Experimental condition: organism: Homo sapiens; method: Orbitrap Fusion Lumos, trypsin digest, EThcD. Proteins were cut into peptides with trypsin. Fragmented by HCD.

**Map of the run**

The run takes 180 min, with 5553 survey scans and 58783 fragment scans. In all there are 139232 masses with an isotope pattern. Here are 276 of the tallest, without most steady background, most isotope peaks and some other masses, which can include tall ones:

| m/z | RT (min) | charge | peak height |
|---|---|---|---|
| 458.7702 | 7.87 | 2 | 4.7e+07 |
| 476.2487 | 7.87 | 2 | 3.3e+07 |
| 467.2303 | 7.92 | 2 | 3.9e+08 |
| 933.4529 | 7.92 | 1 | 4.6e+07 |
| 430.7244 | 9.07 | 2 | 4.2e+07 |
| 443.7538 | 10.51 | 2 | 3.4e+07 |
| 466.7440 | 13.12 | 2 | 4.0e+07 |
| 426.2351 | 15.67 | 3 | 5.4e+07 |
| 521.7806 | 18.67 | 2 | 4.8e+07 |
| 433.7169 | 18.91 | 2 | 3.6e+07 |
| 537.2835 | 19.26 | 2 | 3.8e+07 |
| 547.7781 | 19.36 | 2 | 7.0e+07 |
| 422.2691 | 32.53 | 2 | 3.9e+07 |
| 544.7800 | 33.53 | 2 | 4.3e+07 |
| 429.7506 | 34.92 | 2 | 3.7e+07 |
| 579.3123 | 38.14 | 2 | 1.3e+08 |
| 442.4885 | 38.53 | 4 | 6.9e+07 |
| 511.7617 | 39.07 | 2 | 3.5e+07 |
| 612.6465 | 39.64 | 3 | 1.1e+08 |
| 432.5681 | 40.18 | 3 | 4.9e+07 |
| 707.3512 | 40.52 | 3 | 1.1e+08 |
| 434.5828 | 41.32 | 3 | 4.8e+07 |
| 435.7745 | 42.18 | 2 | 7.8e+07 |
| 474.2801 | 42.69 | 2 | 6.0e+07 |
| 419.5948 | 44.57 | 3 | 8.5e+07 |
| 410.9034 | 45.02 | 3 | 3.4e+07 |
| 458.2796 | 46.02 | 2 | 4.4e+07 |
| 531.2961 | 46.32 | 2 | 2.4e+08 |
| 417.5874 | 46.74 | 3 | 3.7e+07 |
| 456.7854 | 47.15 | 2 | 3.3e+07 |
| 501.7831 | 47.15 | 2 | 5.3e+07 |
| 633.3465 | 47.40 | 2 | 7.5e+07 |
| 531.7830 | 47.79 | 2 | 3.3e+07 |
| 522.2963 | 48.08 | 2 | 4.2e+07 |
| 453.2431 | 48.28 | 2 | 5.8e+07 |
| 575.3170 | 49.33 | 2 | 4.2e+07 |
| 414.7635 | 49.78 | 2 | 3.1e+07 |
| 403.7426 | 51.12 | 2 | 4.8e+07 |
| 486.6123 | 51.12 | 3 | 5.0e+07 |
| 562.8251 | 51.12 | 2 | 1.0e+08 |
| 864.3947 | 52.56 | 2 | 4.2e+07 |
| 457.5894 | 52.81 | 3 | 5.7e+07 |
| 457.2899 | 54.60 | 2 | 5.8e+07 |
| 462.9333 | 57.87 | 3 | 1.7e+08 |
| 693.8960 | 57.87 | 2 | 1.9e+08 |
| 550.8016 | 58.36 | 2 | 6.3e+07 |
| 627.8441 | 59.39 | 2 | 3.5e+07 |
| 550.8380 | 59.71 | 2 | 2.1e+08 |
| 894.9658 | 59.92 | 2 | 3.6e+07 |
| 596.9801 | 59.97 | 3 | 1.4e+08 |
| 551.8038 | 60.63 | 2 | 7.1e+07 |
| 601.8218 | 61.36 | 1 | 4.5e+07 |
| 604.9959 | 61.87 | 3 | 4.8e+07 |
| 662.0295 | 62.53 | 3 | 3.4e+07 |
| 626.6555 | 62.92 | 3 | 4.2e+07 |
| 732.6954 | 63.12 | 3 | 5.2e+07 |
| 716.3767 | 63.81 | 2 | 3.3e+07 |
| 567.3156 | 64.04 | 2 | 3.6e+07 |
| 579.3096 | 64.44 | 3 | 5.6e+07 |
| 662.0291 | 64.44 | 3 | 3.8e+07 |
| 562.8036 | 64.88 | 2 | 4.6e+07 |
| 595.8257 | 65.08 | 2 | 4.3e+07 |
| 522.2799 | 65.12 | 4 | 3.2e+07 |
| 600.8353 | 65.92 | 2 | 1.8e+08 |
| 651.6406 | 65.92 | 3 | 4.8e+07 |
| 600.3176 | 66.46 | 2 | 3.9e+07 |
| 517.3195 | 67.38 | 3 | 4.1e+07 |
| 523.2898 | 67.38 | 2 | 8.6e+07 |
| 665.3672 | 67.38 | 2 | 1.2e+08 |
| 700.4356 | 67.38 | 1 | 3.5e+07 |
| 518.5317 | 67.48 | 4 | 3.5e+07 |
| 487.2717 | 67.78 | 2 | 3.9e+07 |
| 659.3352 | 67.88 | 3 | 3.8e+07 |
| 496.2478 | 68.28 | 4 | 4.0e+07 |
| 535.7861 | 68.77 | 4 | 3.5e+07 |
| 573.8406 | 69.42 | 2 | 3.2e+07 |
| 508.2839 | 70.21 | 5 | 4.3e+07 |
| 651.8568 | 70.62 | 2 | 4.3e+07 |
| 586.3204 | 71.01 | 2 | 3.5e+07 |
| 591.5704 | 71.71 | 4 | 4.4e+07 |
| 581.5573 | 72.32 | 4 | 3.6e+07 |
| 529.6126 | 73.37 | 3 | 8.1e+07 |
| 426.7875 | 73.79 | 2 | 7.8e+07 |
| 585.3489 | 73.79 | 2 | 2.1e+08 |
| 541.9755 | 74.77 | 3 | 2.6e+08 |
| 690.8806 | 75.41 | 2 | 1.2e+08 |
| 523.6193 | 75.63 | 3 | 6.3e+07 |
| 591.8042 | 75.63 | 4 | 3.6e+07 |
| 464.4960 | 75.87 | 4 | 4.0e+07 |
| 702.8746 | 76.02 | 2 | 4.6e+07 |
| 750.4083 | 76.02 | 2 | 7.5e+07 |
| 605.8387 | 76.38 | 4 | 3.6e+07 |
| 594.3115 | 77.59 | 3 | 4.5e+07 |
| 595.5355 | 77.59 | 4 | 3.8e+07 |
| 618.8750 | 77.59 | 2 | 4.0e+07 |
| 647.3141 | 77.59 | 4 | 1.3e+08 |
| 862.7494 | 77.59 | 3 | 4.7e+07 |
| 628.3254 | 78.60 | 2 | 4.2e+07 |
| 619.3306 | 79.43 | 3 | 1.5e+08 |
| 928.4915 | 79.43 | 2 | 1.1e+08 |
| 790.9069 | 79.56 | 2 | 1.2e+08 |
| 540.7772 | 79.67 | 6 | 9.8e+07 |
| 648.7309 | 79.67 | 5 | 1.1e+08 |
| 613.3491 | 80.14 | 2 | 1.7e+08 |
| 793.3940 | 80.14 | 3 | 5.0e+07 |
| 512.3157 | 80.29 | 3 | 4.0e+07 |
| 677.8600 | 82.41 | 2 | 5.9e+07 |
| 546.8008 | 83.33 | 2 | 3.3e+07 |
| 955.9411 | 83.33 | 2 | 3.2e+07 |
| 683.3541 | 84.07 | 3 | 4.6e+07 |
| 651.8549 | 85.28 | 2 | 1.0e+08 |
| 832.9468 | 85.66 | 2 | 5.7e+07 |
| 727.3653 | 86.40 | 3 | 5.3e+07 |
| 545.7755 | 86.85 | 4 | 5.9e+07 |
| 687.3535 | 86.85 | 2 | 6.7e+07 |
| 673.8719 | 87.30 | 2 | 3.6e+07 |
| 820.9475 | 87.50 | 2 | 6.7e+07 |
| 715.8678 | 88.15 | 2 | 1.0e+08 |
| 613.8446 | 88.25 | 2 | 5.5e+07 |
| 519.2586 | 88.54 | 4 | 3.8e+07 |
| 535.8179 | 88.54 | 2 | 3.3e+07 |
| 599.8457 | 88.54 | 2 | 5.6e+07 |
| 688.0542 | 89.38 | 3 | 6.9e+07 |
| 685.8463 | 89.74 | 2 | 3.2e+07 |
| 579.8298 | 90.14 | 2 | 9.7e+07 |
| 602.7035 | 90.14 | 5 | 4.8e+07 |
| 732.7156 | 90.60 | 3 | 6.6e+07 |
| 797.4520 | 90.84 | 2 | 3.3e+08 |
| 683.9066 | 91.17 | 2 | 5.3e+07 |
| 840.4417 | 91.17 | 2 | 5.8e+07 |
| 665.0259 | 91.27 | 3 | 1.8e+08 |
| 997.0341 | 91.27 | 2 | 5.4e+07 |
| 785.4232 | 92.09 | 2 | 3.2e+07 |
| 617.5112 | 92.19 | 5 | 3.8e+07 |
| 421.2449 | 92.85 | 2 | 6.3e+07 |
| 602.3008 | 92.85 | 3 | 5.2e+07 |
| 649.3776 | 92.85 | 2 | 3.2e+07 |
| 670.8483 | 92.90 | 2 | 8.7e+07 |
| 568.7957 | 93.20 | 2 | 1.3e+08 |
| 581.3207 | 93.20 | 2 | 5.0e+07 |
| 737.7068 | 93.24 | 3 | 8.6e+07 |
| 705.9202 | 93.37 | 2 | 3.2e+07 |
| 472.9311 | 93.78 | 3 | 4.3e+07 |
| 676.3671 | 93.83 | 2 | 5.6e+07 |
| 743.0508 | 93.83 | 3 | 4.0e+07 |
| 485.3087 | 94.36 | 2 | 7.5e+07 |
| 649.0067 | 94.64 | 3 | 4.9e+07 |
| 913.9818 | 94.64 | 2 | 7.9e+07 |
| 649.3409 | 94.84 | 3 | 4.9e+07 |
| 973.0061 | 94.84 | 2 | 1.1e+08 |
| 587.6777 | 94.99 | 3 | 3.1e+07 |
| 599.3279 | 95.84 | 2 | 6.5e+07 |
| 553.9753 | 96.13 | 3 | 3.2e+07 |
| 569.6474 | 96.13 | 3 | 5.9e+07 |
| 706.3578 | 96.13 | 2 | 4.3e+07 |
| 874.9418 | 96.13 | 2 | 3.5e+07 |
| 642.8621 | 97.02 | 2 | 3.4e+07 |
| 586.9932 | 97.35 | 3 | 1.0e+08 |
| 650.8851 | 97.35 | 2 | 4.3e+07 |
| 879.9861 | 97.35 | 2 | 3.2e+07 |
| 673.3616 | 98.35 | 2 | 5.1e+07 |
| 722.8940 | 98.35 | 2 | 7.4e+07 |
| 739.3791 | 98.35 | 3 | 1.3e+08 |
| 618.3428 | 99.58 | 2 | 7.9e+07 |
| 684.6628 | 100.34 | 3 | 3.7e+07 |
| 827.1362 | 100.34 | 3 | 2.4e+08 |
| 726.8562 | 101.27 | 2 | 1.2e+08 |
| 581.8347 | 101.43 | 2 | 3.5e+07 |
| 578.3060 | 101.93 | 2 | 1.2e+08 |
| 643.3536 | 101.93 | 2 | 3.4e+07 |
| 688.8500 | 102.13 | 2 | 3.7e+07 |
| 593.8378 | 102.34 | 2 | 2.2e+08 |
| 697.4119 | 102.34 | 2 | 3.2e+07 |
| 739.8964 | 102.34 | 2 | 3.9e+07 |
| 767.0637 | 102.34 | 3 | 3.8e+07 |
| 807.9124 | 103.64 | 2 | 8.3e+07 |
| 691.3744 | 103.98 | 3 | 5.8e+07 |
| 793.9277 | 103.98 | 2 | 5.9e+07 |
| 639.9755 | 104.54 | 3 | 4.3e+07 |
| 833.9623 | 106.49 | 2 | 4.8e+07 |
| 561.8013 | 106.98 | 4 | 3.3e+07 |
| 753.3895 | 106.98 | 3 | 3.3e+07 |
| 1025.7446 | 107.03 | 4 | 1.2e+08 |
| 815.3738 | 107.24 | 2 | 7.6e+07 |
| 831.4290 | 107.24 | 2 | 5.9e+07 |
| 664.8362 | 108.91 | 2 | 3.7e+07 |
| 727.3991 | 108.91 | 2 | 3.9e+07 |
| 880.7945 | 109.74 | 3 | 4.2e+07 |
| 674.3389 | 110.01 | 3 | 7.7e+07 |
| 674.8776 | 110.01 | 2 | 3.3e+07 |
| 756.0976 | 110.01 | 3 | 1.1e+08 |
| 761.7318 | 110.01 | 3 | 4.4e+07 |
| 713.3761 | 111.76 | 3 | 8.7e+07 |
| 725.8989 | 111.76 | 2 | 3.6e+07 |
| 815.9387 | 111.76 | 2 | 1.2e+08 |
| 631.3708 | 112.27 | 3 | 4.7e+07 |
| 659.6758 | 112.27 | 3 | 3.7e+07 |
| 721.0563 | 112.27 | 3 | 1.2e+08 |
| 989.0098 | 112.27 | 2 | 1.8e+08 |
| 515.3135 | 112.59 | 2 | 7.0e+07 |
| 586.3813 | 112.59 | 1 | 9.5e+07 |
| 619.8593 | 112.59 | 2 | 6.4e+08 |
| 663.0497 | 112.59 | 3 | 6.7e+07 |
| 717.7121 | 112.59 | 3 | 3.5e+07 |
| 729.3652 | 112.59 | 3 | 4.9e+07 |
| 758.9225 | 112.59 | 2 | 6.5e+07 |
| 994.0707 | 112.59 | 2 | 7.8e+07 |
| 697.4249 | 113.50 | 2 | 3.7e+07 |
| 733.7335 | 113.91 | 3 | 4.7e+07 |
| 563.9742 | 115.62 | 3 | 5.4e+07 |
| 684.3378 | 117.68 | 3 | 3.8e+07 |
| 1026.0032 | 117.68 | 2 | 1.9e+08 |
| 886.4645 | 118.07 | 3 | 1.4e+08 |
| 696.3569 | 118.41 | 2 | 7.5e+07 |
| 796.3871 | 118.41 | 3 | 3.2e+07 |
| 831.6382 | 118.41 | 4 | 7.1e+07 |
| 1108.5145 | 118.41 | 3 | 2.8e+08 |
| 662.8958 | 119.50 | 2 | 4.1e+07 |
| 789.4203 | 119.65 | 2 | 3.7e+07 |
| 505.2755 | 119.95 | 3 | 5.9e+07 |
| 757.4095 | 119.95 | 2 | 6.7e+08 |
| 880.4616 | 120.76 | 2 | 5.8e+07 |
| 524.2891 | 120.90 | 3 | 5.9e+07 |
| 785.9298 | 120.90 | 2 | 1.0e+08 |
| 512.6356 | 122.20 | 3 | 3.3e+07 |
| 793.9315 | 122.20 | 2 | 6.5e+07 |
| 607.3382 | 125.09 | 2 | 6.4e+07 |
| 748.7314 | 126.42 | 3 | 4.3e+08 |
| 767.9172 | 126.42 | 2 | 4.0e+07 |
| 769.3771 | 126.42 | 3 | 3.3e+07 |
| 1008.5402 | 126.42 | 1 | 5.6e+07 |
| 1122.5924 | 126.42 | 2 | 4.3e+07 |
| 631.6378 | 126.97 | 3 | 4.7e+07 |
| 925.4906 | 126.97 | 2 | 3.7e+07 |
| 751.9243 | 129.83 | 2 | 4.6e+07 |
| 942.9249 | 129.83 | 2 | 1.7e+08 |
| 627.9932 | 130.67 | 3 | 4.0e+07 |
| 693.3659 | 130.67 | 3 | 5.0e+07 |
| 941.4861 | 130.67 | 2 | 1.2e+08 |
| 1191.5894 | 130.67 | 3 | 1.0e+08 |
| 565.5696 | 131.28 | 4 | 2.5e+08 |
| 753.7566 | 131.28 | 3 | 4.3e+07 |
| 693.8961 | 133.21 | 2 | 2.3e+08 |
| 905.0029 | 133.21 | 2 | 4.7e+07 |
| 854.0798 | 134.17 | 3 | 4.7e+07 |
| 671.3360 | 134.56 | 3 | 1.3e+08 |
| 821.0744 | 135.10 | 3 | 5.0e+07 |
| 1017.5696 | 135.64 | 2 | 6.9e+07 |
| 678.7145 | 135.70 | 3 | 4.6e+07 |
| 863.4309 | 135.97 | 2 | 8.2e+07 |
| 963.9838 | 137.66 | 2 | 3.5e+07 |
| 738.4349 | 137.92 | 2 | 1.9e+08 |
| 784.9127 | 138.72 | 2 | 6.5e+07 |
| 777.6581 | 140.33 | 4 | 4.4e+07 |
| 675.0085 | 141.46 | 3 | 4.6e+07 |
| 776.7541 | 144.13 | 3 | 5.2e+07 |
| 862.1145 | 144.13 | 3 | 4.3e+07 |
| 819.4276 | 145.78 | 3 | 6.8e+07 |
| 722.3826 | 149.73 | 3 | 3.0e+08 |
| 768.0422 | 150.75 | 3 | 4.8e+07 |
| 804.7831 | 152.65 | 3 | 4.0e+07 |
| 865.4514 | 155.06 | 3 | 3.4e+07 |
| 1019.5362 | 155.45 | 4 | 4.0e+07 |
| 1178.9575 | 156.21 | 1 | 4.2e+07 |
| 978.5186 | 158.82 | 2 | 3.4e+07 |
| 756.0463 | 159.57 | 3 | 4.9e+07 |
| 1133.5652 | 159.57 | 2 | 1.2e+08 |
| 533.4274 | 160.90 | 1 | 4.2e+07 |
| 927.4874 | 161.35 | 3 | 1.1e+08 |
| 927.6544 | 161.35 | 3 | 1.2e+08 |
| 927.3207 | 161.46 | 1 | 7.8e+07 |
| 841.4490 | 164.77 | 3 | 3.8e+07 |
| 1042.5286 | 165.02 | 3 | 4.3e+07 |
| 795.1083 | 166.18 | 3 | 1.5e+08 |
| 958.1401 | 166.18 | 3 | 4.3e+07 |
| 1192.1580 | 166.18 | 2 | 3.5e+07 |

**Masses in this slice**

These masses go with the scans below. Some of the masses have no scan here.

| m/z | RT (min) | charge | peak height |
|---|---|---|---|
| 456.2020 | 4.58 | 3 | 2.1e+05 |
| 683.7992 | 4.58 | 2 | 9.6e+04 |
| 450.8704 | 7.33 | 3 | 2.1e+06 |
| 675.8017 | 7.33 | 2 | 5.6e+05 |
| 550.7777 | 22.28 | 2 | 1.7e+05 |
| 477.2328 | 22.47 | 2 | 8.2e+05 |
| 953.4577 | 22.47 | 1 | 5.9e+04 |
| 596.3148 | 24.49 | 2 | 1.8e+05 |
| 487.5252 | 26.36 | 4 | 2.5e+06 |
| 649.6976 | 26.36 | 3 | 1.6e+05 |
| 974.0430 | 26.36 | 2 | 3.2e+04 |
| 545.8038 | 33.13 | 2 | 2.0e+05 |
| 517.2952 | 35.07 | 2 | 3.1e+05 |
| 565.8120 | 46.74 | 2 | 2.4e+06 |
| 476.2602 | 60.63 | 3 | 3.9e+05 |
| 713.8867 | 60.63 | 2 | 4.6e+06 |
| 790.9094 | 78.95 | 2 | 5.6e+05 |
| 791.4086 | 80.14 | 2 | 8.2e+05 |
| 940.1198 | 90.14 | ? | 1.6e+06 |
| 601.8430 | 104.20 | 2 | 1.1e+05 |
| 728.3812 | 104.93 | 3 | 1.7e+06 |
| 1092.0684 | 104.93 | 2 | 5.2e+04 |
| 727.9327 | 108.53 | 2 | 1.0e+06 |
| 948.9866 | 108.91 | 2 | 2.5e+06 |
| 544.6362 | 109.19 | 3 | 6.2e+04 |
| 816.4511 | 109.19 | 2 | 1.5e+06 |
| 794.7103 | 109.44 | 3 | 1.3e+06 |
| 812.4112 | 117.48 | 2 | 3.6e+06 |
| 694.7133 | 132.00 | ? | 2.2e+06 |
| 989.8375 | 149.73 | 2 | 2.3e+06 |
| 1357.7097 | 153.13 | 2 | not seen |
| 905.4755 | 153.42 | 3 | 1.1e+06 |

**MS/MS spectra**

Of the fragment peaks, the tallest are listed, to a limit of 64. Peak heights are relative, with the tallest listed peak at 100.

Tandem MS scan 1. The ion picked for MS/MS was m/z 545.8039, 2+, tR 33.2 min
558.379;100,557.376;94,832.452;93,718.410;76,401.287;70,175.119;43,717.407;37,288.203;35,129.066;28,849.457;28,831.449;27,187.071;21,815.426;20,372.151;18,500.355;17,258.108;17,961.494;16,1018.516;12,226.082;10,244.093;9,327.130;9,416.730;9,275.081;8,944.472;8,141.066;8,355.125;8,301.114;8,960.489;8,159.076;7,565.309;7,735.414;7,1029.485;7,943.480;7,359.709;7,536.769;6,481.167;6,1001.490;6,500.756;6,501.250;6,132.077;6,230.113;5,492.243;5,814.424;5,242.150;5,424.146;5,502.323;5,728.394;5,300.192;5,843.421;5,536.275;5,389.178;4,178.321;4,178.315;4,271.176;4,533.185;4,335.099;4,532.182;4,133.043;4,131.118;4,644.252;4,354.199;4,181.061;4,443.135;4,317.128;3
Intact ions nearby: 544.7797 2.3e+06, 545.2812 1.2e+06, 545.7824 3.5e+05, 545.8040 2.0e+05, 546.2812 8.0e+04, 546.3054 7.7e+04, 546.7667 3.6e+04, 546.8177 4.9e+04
Plausible peptides:
  LQNGLYVQR (90%)
Fragment matches:
175.119: y1
242.150: b2
565.309: y4
735.414: y6
849.457: y7
960.489: y8-17
Likely interfering peptide: AGENC(cam)GVLLR, charge 2, m/z 544.78; its peaks: b2 129.066, b3 258.108, y2 288.203, b4 372.151, y3 401.287, y4 500.355, b5 532.182, y5 557.376, y6 717.407, y7 831.449

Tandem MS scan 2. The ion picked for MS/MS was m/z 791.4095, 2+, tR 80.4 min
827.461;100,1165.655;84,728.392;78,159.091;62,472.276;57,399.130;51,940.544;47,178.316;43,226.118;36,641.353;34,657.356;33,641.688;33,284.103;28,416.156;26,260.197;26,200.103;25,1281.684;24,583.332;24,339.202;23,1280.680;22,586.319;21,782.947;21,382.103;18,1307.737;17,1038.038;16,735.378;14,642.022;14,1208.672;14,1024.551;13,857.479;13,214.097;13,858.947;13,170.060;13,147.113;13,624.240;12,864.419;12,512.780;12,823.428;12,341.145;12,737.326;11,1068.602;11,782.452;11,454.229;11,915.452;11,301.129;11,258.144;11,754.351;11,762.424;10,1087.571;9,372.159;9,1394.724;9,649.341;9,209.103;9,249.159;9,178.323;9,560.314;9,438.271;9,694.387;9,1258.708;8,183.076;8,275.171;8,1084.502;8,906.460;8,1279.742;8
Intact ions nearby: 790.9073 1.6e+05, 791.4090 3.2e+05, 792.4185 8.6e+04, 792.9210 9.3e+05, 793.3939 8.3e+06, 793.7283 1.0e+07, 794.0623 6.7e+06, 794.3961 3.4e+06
Plausible peptides:
  WNDPQIVAANPDLK with an M+1 precursor (99%)
Fragment matches:
147.113: y1
159.091: imm. W
226.118: internal-PQ
260.197: y2
284.103: b2-17
301.129: b2
339.202: internal-PQI
341.145: internal-DPQ
399.130: b3-17
416.156: b3
438.271: internal-PQIV
454.229: internal-DPQI
472.276: y4
583.332: y11^2+
586.319: y5
624.240: b5-17
657.356: y6
728.392: y7
737.326: b6-17
754.351: b6
827.461: y8
940.544: y9
1068.602: y10
1165.655: y11
1280.680: y12
1281.684: y12 iso1
1394.724: y13

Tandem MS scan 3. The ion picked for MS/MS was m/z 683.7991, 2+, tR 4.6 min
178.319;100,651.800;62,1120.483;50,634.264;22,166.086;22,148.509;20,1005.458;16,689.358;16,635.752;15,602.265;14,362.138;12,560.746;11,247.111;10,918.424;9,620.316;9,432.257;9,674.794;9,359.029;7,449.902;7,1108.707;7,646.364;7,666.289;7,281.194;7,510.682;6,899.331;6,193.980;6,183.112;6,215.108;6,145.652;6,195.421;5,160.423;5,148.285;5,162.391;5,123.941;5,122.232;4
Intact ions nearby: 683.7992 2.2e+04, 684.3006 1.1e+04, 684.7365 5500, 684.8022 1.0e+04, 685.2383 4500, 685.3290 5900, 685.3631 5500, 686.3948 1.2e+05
Plausible peptides:
  VM(ox)DSNDQEKER (99%)
Fragment matches:
183.112: b2-64
247.111: b2
362.138: b3
432.257: y3
560.746: y9^2+
602.265: y10-64^2+
634.264: y10^2+
651.800: p-64^2+
674.794: p-18^2+
689.358: y5
918.424: y7
1005.458: y8
1120.483: y9

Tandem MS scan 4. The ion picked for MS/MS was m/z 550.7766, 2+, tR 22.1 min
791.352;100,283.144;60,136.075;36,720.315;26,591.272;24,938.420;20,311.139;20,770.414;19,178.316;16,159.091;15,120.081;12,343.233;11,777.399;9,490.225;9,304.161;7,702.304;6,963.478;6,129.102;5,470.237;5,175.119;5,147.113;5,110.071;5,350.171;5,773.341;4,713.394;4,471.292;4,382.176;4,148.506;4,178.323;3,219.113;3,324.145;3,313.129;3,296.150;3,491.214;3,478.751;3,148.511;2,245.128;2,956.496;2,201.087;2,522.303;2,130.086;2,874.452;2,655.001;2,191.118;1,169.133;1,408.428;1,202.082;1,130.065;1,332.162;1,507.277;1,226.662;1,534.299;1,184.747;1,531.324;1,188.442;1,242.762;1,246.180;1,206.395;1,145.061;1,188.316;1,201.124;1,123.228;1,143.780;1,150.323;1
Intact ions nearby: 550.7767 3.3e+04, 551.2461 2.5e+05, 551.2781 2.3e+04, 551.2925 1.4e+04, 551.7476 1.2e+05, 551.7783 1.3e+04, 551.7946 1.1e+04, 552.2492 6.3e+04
Plausible peptides:
  GSWGNQGAPVK (90%)
Fragment matches:
129.102: y1-18
130.086: y1-17
145.061: b2
147.113: y1
159.091: imm. W
246.180: y2
313.129: b3-18
343.233: y3
470.237: y9-17^2+
471.292: y5
478.751: y9^2+
713.394: y7
770.414: y8
956.496: y9
Likely interfering peptide: YFAETGEER, charge 2, m/z 551.25; its peaks: y1 175.119, y2 304.161, b2 311.139, b3 382.176, y4 490.225, y5 591.272, y6 720.315, y7 791.352, y8 938.420

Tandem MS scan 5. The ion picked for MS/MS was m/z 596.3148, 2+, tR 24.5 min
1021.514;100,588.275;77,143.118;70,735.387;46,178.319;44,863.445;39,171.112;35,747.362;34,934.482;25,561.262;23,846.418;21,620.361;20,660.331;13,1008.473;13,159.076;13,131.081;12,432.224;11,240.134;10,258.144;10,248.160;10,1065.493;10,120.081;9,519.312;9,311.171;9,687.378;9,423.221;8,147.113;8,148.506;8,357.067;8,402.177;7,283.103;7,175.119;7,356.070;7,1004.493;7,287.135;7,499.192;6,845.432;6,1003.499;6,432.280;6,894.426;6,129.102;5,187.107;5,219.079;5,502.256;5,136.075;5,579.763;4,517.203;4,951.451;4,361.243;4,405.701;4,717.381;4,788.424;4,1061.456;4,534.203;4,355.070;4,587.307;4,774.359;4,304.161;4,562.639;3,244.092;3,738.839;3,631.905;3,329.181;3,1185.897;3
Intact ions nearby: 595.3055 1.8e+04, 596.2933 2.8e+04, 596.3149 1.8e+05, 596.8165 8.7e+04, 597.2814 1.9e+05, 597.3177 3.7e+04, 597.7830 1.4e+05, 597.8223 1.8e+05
Plausible peptides:
  AVSAQDTSALTK (99%)
Fragment matches:
129.102: y1-18
131.081: internal-SA-28
143.118: a2
147.113: y1
159.076: internal-SA
171.112: b2
187.107: internal-VS
240.134: b3-18
244.092: internal-QD
248.160: y2
258.144: b3
287.135: internal-SAQ
311.171: b4-18
329.181: b4
361.243: y3
423.221: y8-18^2+
432.224: y8^2+
432.280: y4
502.256: y10-18^2+
519.312: y5
587.307: p-18^2+
620.361: y6
717.381: y7-18
735.387: y7
845.432: y8-18
846.418: y8-17
863.445: y8
934.482: y9
1003.499: y10-18
1004.493: y10-17
1021.514: y10
Likely interfering peptide: QGGGFSVEQER, charge 2, m/z 597.28; its peaks: y1 175.119, y2 304.161, y4 561.262, y5 660.331, y6 747.362, y7 894.426, y8 951.451, y9 1008.473, y10 1065.493

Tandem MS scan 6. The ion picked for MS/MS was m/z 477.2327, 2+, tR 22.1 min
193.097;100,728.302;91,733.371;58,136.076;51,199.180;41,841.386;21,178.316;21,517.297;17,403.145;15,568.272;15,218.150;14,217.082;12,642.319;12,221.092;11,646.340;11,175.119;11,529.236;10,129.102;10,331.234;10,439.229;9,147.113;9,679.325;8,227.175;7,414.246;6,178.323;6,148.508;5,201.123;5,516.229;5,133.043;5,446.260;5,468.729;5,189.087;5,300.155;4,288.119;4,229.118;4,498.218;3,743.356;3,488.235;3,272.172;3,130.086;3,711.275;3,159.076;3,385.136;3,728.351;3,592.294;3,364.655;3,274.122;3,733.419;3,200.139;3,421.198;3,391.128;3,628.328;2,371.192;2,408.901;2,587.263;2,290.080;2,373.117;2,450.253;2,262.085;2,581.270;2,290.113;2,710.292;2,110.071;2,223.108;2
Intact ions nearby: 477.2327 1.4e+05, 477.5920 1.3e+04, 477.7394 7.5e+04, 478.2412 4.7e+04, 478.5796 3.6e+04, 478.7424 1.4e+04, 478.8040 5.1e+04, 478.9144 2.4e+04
Plausible peptides:
  GYSEADIAK (99%)
Fragment matches:
129.102: y1-18
130.086: y1-17
136.076: imm. Y
147.113: y1
189.087: internal-SE-28
193.097: a2
200.139: y2-18
201.123: y2-17
217.082: internal-SE
218.150: y2
221.092: b2
229.118: internal-DI
288.119: internal-SEA
290.113: b3-18
300.155: internal-ADI
331.234: y3
371.192: internal-ADIA
403.145: internal-SEAD
446.260: y4
517.297: y5
628.328: y6-18
646.340: y6
733.371: y7
Likely interfering peptide: IIC(cam)ETYR, charge 2, m/z 477.74; its peaks: y1 175.119, b2 227.175, y3 439.229, y4 568.272, y5 728.302, y6 841.386

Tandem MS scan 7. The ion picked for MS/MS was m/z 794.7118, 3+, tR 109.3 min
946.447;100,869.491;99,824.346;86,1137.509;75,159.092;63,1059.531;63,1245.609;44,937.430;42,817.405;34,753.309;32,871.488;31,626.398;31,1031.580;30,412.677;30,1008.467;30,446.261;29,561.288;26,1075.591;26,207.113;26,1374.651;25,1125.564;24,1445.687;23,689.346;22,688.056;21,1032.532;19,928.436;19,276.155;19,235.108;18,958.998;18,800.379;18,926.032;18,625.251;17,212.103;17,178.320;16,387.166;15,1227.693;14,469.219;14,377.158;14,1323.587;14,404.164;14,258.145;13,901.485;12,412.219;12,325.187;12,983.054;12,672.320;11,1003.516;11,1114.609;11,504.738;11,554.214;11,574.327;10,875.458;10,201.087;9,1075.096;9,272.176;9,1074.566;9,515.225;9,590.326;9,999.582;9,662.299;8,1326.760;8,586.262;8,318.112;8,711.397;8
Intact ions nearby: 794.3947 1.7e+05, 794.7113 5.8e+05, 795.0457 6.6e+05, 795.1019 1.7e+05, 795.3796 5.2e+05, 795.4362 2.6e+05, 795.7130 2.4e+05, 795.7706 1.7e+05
Plausible peptides:
  AHC(cam)ANAQALAEWLEQQDGIEK (99%)
Fragment matches:
159.092: imm. W
201.087: internal-AE
258.145: y2-18
276.155: y2
377.158: b7^2+
387.166: internal-AEW
404.164: b8-17^2+
412.677: b8^2+
446.261: y4
469.219: b9^2+
504.738: b10^2+
554.214: b5
561.288: y5
625.251: b6
662.299: b12^2+
672.320: y6-17
689.346: y6
753.309: b7
800.379: y7-17
817.405: y7
824.346: b8
928.436: y8-18
937.430: b9
946.447: y8
1008.467: b10
1059.531: y9
1137.509: b11
1245.609: y10
1323.587: b12
1374.651: y11
1445.687: y12
Likely interfering peptide: SFSPNLPSNLVLDKPVSGPLSSK, charge 3, m/z 795.10; its peaks: b2 235.108, y9 871.488, y10 999.582, y11 1114.609, y12 1227.693, y13 1326.760

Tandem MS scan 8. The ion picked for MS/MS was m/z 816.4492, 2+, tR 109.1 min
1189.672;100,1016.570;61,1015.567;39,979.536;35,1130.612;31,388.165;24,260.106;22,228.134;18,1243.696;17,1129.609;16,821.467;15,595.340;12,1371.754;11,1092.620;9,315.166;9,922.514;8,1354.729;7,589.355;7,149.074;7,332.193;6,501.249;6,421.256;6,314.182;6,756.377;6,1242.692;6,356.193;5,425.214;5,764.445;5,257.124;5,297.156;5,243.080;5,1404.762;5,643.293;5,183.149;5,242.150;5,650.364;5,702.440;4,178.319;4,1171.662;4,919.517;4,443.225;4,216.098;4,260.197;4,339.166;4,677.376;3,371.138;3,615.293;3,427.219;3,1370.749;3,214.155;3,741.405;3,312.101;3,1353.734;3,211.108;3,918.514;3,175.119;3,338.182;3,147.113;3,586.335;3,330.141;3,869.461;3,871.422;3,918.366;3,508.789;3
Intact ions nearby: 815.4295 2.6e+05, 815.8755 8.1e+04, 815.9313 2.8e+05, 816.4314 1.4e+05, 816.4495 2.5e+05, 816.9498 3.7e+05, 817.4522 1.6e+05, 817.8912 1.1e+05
Plausible peptides:
  LNSQPIGTGPFVFVR (99%)
Fragment matches:
175.119: y1
211.108: b2-17
216.098: internal-SQ
228.134: b2
297.156: b3-18
315.166: b3
330.141: internal-NSQ
421.256: y3
425.214: b4-18
443.225: b4
586.335: y11-18^2+
595.340: y11^2+
650.364: y5-17
764.445: y6
821.467: y7
922.514: y8
979.536: y9
1092.620: y10
1171.662: y11-18
1189.672: y11
1404.762: y13
Likely interfering peptide: MQQLNPSEISEIIK, charge 2, m/z 815.43; its peaks: y1 147.113, b2 260.106, y2 260.197, b3 388.165, b4 501.249, y5 589.355, b5 615.293, y6 702.440, y8 918.514, y9 1015.567, y10 1129.609, y11 1242.692, y12 1370.749

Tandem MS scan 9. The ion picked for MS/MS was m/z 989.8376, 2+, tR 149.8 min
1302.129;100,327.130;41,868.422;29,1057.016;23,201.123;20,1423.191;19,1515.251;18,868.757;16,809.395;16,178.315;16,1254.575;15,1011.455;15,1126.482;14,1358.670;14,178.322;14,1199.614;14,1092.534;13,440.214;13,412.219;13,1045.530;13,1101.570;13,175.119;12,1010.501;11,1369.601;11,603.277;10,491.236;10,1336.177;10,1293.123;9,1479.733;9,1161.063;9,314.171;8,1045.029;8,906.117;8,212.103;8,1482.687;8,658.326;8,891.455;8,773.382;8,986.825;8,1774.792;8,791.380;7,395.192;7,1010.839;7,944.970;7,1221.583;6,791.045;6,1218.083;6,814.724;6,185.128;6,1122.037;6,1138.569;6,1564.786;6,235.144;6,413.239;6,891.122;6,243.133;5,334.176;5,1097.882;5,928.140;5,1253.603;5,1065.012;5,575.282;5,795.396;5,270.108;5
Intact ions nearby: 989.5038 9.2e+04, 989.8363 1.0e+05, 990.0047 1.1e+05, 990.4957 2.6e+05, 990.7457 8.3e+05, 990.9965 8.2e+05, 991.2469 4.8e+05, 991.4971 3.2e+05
Plausible peptides: none found
Several fragments fit a peptide of similar m/z: DLPNDIYVAIEIPANHAPIKYEIDKDSDC(cam)LFVDR, charge 4, m/z 990.50; its peaks: y1 175.119, b4 440.214, y6 809.395, y8 1011.455, y9 1126.482, y10 1254.575, y11 1369.601, y12 1482.687, y14 1774.792

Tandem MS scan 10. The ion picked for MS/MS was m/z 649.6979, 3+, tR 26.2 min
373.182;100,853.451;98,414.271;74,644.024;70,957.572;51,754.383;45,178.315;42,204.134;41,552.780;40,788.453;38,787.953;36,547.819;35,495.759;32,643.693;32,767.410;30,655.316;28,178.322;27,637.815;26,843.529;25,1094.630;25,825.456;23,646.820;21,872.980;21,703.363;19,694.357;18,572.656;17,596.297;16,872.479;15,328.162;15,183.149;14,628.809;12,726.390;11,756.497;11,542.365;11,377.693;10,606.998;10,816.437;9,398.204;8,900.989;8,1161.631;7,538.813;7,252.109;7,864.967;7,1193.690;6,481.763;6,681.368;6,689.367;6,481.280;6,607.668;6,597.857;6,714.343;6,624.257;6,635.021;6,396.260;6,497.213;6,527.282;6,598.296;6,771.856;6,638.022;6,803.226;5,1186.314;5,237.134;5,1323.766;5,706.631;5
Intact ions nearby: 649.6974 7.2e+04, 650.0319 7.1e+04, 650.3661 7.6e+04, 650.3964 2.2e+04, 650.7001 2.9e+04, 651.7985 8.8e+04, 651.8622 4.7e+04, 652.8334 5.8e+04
Plausible peptides:
  RTDPQGVVHNSTLKPIGK (99%)
Fragment matches:
204.134: y2
237.134: internal-VH
252.109: internal-HN
328.162: b6^2+
373.182: b3
377.693: b7^2+
396.260: y4-18
414.271: y4
481.280: internal-PQGVV
495.759: b9^2+
538.813: y10-18^2+
542.365: y5
547.819: y10^2+
552.780: b10^2+
596.297: b11^2+
598.296: b5
637.815: b12-18^2+
643.693: p-18^3+
644.024: p-17^3+
646.820: b12^2+
655.316: b6
694.357: b13-18^2+
703.363: b13^2+
726.390: a7
754.383: b7
756.497: y7
767.410: b14^2+
787.953: y15^2+
788.453: y15^2+ iso1
825.456: a8
843.529: y8
853.451: b8
872.479: b16^2+
872.980: b16^2+ iso1
900.989: b17^2+
957.572: y9
1094.630: y10
1193.690: y11

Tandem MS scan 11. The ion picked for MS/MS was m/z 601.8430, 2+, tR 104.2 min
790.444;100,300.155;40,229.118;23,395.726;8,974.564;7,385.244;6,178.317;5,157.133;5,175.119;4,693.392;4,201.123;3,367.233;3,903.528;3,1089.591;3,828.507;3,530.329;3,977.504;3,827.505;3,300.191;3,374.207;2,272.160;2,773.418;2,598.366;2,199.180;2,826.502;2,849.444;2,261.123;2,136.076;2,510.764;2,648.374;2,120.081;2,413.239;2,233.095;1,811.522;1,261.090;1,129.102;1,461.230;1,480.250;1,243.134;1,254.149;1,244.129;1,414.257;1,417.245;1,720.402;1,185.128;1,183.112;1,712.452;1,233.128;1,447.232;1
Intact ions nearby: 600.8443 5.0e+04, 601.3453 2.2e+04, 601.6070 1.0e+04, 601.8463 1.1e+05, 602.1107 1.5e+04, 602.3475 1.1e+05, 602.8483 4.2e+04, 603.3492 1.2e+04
Plausible peptides:
  LDAIPYLIER (99%)
Fragment matches:
136.076: imm. Y
157.133: internal-AI-28
175.119: y1
185.128: internal-AI
201.123: a2
229.118: b2
233.128: internal-PY-28
243.134: internal-IE
261.123: internal-PY
272.160: a3
300.155: b3
374.207: internal-IPY
385.244: a4
395.726: y6^2+
413.239: b4
417.245: y3
530.329: y4
693.392: y5
773.418: y6-17
790.444: y6
903.528: y7
974.564: y8
1089.591: y9

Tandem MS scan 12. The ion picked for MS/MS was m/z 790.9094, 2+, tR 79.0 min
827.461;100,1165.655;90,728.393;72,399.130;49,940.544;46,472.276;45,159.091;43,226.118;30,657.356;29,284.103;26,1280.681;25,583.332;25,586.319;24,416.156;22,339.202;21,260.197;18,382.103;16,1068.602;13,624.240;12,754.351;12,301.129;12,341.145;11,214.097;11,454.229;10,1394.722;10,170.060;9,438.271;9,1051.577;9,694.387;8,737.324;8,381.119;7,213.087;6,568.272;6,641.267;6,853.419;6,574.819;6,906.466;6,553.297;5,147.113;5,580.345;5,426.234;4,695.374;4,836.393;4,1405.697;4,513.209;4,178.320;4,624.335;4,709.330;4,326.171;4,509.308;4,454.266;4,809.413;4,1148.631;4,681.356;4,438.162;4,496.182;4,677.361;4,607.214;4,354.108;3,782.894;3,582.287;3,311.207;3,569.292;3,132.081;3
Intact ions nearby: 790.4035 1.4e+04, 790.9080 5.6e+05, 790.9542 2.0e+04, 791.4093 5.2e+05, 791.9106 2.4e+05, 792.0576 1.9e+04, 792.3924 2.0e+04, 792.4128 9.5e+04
Plausible peptides:
  WNDPQIVAANPDLK (99%)
Fragment matches:
147.113: y1
159.091: imm. W
213.087: internal-DP
226.118: internal-PQ
260.197: y2
284.103: b2-17
301.129: b2
326.171: internal-PDL
339.202: internal-PQI
341.145: internal-DPQ
399.130: b3-17
416.156: b3
438.271: internal-PQIV
454.229: internal-DPQI
454.266: y4-18
472.276: y4
496.182: b4-17
509.308: internal-PQIVA
513.209: b4
569.292: y5-17
574.819: y11-17^2+
580.345: internal-PQIVAA
583.332: y11^2+
586.319: y5
624.240: b5-17
641.267: b5
657.356: y6
728.393: y7
737.324: b6-17
754.351: b6
827.461: y8
836.393: b7-17
853.419: b7
940.544: y9
1051.577: y10-17
1068.602: y10
1148.631: y11-17
1165.655: y11
1280.681: y12
1394.722: y13

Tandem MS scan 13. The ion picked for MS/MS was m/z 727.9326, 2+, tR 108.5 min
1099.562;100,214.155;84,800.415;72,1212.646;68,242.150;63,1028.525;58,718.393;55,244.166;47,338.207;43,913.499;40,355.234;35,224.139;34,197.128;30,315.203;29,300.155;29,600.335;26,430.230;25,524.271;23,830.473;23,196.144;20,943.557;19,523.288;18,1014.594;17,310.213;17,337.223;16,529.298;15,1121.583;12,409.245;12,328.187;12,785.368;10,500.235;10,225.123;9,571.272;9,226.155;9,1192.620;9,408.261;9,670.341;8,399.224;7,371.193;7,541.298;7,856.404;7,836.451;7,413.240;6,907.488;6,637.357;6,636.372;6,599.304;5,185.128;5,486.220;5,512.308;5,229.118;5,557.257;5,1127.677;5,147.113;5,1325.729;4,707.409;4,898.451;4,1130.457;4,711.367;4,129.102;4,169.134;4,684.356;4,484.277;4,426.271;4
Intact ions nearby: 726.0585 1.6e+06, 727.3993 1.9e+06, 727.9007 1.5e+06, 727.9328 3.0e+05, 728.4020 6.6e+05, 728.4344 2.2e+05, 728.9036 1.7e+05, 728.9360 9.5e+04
Plausible peptides:
  LDVLAITPSTAVVR (75%)
  none of these (25%)
Fragment matches:
229.118: b2
328.187: b3
512.308: b5
830.473: y8
943.557: y9
1014.594: y10
1127.677: y11

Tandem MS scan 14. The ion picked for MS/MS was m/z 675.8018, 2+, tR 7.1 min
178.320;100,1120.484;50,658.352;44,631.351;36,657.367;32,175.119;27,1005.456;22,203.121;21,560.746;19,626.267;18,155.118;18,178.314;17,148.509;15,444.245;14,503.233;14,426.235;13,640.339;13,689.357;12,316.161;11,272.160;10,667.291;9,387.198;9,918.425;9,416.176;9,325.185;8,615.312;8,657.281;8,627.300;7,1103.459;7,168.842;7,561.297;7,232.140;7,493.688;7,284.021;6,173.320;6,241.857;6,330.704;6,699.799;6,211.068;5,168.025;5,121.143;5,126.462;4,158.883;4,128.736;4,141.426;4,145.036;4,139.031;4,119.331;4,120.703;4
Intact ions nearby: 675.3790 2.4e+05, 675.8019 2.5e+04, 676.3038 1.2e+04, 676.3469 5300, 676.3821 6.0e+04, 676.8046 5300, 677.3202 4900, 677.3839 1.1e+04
Relative to scan 3, this peptide measures about 15.99 Da lighter. Recurring here: scan 3's y5, y7, y8, y9 and y9^2+. Moved by the same mass, divided by the ion's charge: scan 3's y10^2+ to 626.267.
Plausible peptides:
  VMDSNDQEKER (99%)
Fragment matches:
175.119: y1
203.121: a2
503.233: y8^2+
560.746: y9^2+
561.297: y4
626.267: y10^2+
667.291: p-17^2+
689.357: y5
918.425: y7
1005.456: y8
1103.459: y9-17
1120.484: y9

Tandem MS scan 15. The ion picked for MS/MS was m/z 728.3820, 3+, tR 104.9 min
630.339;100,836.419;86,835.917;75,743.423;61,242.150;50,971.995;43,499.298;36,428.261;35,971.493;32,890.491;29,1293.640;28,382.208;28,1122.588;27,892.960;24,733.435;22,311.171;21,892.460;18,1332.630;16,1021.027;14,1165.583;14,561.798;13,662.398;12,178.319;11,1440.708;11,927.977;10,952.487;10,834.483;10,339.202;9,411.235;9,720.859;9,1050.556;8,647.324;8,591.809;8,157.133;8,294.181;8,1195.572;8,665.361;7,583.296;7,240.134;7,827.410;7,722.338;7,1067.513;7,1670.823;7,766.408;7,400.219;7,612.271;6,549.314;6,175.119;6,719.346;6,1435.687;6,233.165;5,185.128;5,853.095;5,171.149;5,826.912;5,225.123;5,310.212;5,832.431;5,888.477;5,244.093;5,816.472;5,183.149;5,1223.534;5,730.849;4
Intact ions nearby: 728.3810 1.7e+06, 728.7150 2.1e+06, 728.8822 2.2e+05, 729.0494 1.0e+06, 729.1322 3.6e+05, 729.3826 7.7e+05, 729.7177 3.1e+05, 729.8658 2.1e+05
Plausible peptides:
  ALINHLATTDDQFIMAPGVR (99%)
Fragment matches:
157.133: a2
175.119: y1
185.128: b2
244.093: internal-DQ
411.235: y4-17
428.261: y4
499.298: y5
549.314: b5
583.296: b11^2+
630.339: y6
647.324: b12^2+
662.398: b6
720.859: b13^2+
733.435: b7
743.423: y7
816.472: b8-18
834.483: b8
890.491: y8
1050.556: b10
1165.583: b11
1293.640: b12
1332.630: y12-17
1440.708: b13

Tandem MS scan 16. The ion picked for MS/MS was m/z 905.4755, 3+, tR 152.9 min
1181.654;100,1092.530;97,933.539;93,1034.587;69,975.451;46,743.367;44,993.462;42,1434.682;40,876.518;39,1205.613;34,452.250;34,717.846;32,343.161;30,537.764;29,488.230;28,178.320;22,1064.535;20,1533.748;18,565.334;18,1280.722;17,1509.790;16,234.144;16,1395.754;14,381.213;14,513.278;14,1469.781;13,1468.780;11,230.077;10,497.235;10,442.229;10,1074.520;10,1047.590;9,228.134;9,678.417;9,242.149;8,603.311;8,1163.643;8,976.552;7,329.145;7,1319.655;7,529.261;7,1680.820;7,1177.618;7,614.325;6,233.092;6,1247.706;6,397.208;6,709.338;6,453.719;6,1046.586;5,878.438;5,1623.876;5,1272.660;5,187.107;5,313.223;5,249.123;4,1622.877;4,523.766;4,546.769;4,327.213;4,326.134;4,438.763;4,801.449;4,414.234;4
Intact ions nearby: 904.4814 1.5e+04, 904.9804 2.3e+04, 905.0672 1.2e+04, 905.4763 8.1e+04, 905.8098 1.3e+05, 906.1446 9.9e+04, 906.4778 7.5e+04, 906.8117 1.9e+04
Plausible peptides:
  RAVADTEYSVLNDVFTGPTLIAFSK (99%)
Fragment matches:
187.107: internal-SV
228.134: internal-LN
230.077: internal-ND
234.144: y2
242.149: internal-AVA
249.123: internal-FT
327.213: b3
329.145: internal-NDV
343.161: internal-LND
381.213: y3
414.234: internal-SVLN
438.763: y8^2+
442.229: internal-VLND
452.250: y4
453.719: b8^2+
488.230: b9-18^2+
497.235: b9^2+
513.278: b5
537.764: b10-18^2+
546.769: b10^2+
565.334: y5
603.311: b11^2+
614.325: b6
678.417: y6
709.338: b13-17^2+
717.846: b13^2+
743.367: b7
876.518: y8
933.539: y9
975.451: b9-18
993.462: b9
1034.587: y10
1064.535: a10
1074.520: b10-18
1092.530: b10
1163.643: y11-18
1177.618: a11
1181.654: y11
1205.613: b11
1280.722: y12
1319.655: b12
1395.754: y13
1434.682: b13
1509.790: y14
1533.748: b14
1622.877: y15
1623.876: y15 iso1
1680.820: b15

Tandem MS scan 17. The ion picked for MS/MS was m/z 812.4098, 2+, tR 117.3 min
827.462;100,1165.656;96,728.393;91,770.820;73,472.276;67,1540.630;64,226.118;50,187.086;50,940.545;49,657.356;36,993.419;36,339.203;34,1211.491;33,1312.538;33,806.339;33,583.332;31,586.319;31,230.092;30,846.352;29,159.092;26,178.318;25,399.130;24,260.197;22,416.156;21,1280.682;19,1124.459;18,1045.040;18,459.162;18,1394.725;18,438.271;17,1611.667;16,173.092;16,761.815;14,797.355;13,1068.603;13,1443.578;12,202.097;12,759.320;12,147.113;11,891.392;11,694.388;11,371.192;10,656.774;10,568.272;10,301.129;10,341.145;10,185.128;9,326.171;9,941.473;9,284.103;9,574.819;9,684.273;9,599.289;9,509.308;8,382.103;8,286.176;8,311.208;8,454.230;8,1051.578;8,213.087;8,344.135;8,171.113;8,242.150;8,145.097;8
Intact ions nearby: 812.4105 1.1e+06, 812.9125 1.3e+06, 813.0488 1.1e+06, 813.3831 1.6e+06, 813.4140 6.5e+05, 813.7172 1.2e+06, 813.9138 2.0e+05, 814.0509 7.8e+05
Relative to scan 12, this peptide measures about 43.00 Da heavier. Shared peaks include that scan's y7, y8, y9, y10, y11, y11^2+, y12 and y13. Moved by the same mass: that scan's b2 to 344.135, b3 to 459.162, b5 to 684.273, b6 to 797.355.
Plausible peptides:
  (carb)-WNDPQIVAANPDLK (90%)
Fragment matches:
147.113: y1
159.092: imm. W
171.113: internal-VA
202.097: a1
213.087: internal-DP
226.118: internal-PQ
230.092: b1
242.150: internal-QI
260.197: y2
326.171: internal-PDL
339.203: internal-PQI
341.145: internal-DPQ
344.135: b2
438.271: internal-PQIV
454.230: internal-DPQI
459.162: b3
472.276: y4
509.308: internal-PQIVA
574.819: y11-17^2+
583.332: y11^2+
586.319: y5
657.356: y6
684.273: b5
728.393: y7
797.355: b6
827.462: y8
940.545: y9
1051.578: y10-17
1068.603: y10
1165.656: y11
1280.682: y12
1394.725: y13

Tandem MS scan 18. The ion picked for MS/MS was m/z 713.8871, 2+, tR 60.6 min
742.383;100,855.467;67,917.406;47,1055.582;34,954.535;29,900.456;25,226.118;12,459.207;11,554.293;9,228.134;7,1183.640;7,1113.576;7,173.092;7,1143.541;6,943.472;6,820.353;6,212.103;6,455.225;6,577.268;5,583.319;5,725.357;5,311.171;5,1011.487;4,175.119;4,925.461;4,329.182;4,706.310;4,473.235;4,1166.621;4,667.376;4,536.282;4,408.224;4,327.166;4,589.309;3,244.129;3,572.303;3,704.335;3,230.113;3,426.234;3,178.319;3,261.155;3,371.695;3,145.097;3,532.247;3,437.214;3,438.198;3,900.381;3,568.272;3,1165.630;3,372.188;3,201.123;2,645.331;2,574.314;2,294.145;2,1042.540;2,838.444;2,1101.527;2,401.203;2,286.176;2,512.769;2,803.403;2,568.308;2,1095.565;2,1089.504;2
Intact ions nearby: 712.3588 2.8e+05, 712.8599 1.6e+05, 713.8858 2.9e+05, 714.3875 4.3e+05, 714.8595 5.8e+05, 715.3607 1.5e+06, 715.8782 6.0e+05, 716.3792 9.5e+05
Plausible peptides:
  GSVQTVLPLNNER (99%)
Fragment matches:
175.119: y1
201.123: internal-TV
212.103: internal-QT-18
226.118: b3-18
228.134: internal-VQ
230.113: internal-QT
244.129: b3
311.171: internal-VQT-18
329.182: internal-VQT
371.695: y6^2+
372.188: b4
455.225: b5-18
473.235: b5
532.247: y4
554.293: b6-18
568.272: internal-PLNNE
572.303: b6
583.319: y10-18^2+
645.331: y5
667.376: b7-18
725.357: y6-17
742.383: y6
838.444: y7-17
855.467: y7
954.535: y8
1055.582: y9
1165.630: y10-18
1166.621: y10-17
1183.640: y10
Likely interfering peptide: TALDQPVDGQAWK, charge 2, m/z 714.86; its peaks: b2 173.092, b3 286.176, b4 401.203, y5 589.309, y6 704.335, y7 803.403, y8 900.456, y10 1143.541

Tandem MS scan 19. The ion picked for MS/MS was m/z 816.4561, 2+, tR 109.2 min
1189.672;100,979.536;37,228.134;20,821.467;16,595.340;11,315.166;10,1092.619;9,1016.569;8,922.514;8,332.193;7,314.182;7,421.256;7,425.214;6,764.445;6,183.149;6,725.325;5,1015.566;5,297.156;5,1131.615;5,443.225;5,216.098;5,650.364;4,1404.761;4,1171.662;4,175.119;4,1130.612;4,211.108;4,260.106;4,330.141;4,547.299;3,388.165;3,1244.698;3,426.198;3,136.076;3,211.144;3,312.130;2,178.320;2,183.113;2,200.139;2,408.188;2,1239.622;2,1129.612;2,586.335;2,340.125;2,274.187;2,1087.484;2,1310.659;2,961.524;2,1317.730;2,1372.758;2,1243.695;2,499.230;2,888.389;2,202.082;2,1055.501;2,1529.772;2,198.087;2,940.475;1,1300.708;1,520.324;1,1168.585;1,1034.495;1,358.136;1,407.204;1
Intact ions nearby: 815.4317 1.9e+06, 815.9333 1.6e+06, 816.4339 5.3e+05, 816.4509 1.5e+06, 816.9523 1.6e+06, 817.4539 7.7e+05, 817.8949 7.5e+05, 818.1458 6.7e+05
Same precursor as scan 8 and at about the same time. The peaks in common include scan 8's y6, y7, y8, y9, y10, y11, y11^2+ and y13.
Plausible peptides:
  LNSQPIGTGPFVFVR (90%)
Fragment matches:
175.119: y1
183.149: internal-PI-28
198.087: internal-SQ-18
200.139: a2
202.082: internal-NS
211.108: b2-17
211.144: internal-PI
216.098: internal-SQ
228.134: b2
274.187: y2
297.156: b3-18
312.130: internal-NSQ-18
315.166: b3
330.141: internal-NSQ
421.256: y3
425.214: b4-18
426.198: b4-17
443.225: b4
520.324: y4
586.335: y11-18^2+
595.340: y11^2+
650.364: y5-17
764.445: y6
821.467: y7
922.514: y8
961.524: y9-18
979.536: y9
1092.619: y10
1171.662: y11-18
1189.672: y11
1300.708: y12-17
1317.730: y12
1404.761: y13

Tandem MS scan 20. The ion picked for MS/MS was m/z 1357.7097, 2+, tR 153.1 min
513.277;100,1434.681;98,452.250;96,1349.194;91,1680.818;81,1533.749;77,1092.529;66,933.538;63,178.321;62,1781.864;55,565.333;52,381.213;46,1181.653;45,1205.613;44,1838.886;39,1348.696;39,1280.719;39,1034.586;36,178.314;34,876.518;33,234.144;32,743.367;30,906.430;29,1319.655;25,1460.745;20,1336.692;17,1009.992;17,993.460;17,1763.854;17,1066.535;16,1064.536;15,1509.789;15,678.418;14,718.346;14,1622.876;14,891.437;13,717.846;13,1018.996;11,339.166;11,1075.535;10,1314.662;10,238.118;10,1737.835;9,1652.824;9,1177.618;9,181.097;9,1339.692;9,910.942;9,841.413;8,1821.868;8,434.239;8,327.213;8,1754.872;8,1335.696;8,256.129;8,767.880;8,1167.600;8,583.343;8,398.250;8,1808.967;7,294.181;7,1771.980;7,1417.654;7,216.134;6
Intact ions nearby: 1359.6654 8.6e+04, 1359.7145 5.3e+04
The same neutral mass as scan 16, at another charge and at about the same time. Recurring here: scan 16's y6, y8, y9, y10, y11, y12, y14 and y15.
Plausible peptides:
  RAVADTEYSVLNDVFTGPTLIAFSK (99%)
Fragment matches:
216.134: y2-18
234.144: y2
238.118: internal-TGP-18
256.129: internal-TGP
327.213: b3
381.213: y3
398.250: b4
434.239: y4-18
452.250: y4
513.277: b5
565.333: y5
678.418: y6
717.846: b13^2+
718.346: b13^2+ iso1
743.367: b7
876.518: y8
891.437: b16^2+
906.430: b8
910.942: b17-18^2+
933.538: y9
993.460: b9
1009.992: b19-18^2+
1018.996: b19^2+
1034.586: y10
1064.536: a10
1066.535: b20-18^2+
1075.535: b20^2+
1092.529: b10
1167.600: b22^2+
1177.618: a11
1181.653: y11
1205.613: b11
1280.719: y12
1319.655: b12
1348.696: p-18^2+
1349.194: p-17^2+
1417.654: b13-17
1434.681: b13
1509.789: y14
1533.749: b14
1622.876: y15
1652.824: a15
1680.818: b15
1763.854: b16-18
1781.864: b16
1808.967: y17
1821.868: b17-17
1838.886: b17

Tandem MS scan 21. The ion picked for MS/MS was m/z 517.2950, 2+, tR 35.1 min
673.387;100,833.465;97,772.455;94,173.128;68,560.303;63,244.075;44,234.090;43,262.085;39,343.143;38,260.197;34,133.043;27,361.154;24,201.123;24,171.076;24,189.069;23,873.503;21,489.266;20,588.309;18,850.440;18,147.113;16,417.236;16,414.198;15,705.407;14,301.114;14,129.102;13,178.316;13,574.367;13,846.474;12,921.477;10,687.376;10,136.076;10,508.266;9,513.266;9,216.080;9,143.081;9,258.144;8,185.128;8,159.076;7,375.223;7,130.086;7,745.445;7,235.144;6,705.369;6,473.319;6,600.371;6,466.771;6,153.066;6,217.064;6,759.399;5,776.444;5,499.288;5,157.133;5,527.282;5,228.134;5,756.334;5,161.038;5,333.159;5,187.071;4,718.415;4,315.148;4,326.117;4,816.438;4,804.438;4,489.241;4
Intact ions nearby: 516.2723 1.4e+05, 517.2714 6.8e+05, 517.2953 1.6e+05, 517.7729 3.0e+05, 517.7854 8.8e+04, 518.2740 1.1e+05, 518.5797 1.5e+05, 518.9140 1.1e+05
Plausible peptides:
  TVGAMTGLRK (99%)
Fragment matches:
129.102: y1-18
130.086: y1-17
147.113: y1
173.128: a2
201.123: b2
228.134: internal-VGA
258.144: b3
361.154: internal-GAMT
417.236: y8^2+
466.771: y9^2+
473.319: y4
574.367: y5
705.407: y6
776.444: y7
816.438: y8-17
833.465: y8

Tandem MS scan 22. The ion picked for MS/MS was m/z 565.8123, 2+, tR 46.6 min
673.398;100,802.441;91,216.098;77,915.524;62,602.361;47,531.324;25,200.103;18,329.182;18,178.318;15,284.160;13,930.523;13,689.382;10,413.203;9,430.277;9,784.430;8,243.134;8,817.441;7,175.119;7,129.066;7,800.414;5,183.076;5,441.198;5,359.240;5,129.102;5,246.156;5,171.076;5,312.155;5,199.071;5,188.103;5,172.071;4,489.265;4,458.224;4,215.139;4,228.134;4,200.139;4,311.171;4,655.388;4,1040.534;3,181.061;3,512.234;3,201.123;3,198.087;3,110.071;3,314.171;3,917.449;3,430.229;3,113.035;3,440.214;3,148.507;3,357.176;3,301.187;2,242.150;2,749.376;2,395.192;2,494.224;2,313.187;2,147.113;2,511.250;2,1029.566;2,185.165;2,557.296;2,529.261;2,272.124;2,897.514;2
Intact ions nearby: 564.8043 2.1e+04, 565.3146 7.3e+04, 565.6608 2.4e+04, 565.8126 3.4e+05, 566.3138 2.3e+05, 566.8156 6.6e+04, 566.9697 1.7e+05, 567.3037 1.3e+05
Plausible peptides:
  TNLEAATAIAR (99%)
Fragment matches:
175.119: y1
188.103: a2
198.087: b2-18
199.071: b2-17
200.139: internal-NL-28
215.139: internal-LE-28
216.098: b2
228.134: internal-NL
243.134: internal-LE
246.156: y2
272.124: internal-EAA
301.187: a3
311.171: b3-18
312.155: b3-17
314.171: internal-LEA
329.182: b3
357.176: internal-NLE
359.240: y3
430.229: a4
430.277: y4
440.214: b4-18
441.198: b4-17
458.224: b4
511.250: b5-18
512.234: b5-17
529.261: b5
531.324: y5
557.296: p-17^2+
602.361: y6
655.388: y7-18
673.398: y7
784.430: y8-18
802.441: y8
897.514: y9-18
915.524: y9
1029.566: y10

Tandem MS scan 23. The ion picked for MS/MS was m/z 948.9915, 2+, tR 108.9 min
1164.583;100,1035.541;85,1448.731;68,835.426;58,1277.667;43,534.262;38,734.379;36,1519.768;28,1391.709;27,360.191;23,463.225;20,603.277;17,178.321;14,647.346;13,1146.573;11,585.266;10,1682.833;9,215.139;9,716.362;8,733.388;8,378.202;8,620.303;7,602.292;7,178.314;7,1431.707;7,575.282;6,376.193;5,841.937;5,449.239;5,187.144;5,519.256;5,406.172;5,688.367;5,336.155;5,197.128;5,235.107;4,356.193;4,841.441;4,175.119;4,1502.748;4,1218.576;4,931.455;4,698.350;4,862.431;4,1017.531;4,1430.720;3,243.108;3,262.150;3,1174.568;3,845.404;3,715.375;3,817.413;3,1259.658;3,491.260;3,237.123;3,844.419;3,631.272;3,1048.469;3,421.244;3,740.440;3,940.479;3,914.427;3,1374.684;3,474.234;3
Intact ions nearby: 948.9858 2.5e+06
Plausible peptides:
  LTYAGNLESLTSIASNSR (99%)
Fragment matches:
175.119: y1
187.144: a2
197.128: b2-18
215.139: b2
235.107: internal-YA
243.108: internal-AGN
262.150: y2
336.155: internal-TYA
356.193: internal-AGNL
360.191: b3-18
376.193: y3
378.202: b3
406.172: internal-YAGN
421.244: a4
449.239: b4
463.225: y4
534.262: y5
602.292: b6-18
603.277: b6-17
620.303: b6
647.346: y6
715.375: b7-18
716.362: b7-17
733.388: b7
734.379: y7
817.413: y8-18
835.426: y8
844.419: b8-18
845.404: b8-17
862.431: b8
931.455: b9-18
940.479: p-17^2+
1017.531: y10-18
1035.541: y10
1146.573: b11-17
1164.583: y11
1259.658: y12-18
1277.667: y12
1374.684: y13-17
1391.709: y13
1430.720: y14-18
1431.707: y14-17
1448.731: y14
1502.748: y15-17
1519.768: y15
1682.833: y16

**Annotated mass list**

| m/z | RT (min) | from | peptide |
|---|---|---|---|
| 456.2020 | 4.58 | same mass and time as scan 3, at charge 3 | VM(ox)DSNDQEKER |
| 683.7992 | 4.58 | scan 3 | VM(ox)DSNDQEKER |
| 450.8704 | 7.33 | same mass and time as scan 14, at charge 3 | VMDSNDQEKER |
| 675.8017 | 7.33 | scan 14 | VMDSNDQEKER |
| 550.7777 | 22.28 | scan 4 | GSWGNQGAPVK |
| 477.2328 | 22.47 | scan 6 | GYSEADIAK |
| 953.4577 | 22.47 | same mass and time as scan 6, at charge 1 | GYSEADIAK |
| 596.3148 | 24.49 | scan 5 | AVSAQDTSALTK |
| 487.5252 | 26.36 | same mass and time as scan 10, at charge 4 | RTDPQGVVHNSTLKPIGK |
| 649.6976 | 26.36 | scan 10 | RTDPQGVVHNSTLKPIGK |
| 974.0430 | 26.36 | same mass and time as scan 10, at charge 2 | RTDPQGVVHNSTLKPIGK |
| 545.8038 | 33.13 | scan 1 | LQNGLYVQR |
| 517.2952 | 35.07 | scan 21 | TVGAMTGLRK |
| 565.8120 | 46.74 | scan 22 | TNLEAATAIAR |
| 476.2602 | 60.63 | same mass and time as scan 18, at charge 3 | GSVQTVLPLNNER |
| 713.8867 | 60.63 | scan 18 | GSVQTVLPLNNER |
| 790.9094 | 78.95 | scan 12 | WNDPQIVAANPDLK |
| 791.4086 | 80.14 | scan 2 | WNDPQIVAANPDLK with an M+1 precursor |
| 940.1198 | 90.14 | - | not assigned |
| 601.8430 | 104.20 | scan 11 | LDAIPYLIER |
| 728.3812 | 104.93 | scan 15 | ALINHLATTDDQFIMAPGVR |
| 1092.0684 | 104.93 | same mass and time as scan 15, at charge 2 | ALINHLATTDDQFIMAPGVR |
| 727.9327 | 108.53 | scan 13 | LDVLAITPSTAVVR (uncertain) |
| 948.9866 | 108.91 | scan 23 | LTYAGNLESLTSIASNSR |
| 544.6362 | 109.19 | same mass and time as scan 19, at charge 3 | LNSQPIGTGPFVFVR |
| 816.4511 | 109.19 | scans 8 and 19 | LNSQPIGTGPFVFVR |
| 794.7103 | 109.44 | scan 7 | AHC(cam)ANAQALAEWLEQQDGIEK |
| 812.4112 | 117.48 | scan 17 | (carb)-WNDPQIVAANPDLK |
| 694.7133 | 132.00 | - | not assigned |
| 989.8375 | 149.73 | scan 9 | not assigned |
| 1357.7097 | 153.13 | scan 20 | RAVADTEYSVLNDVFTGPTLIAFSK |
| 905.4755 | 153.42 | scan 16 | RAVADTEYSVLNDVFTGPTLIAFSK |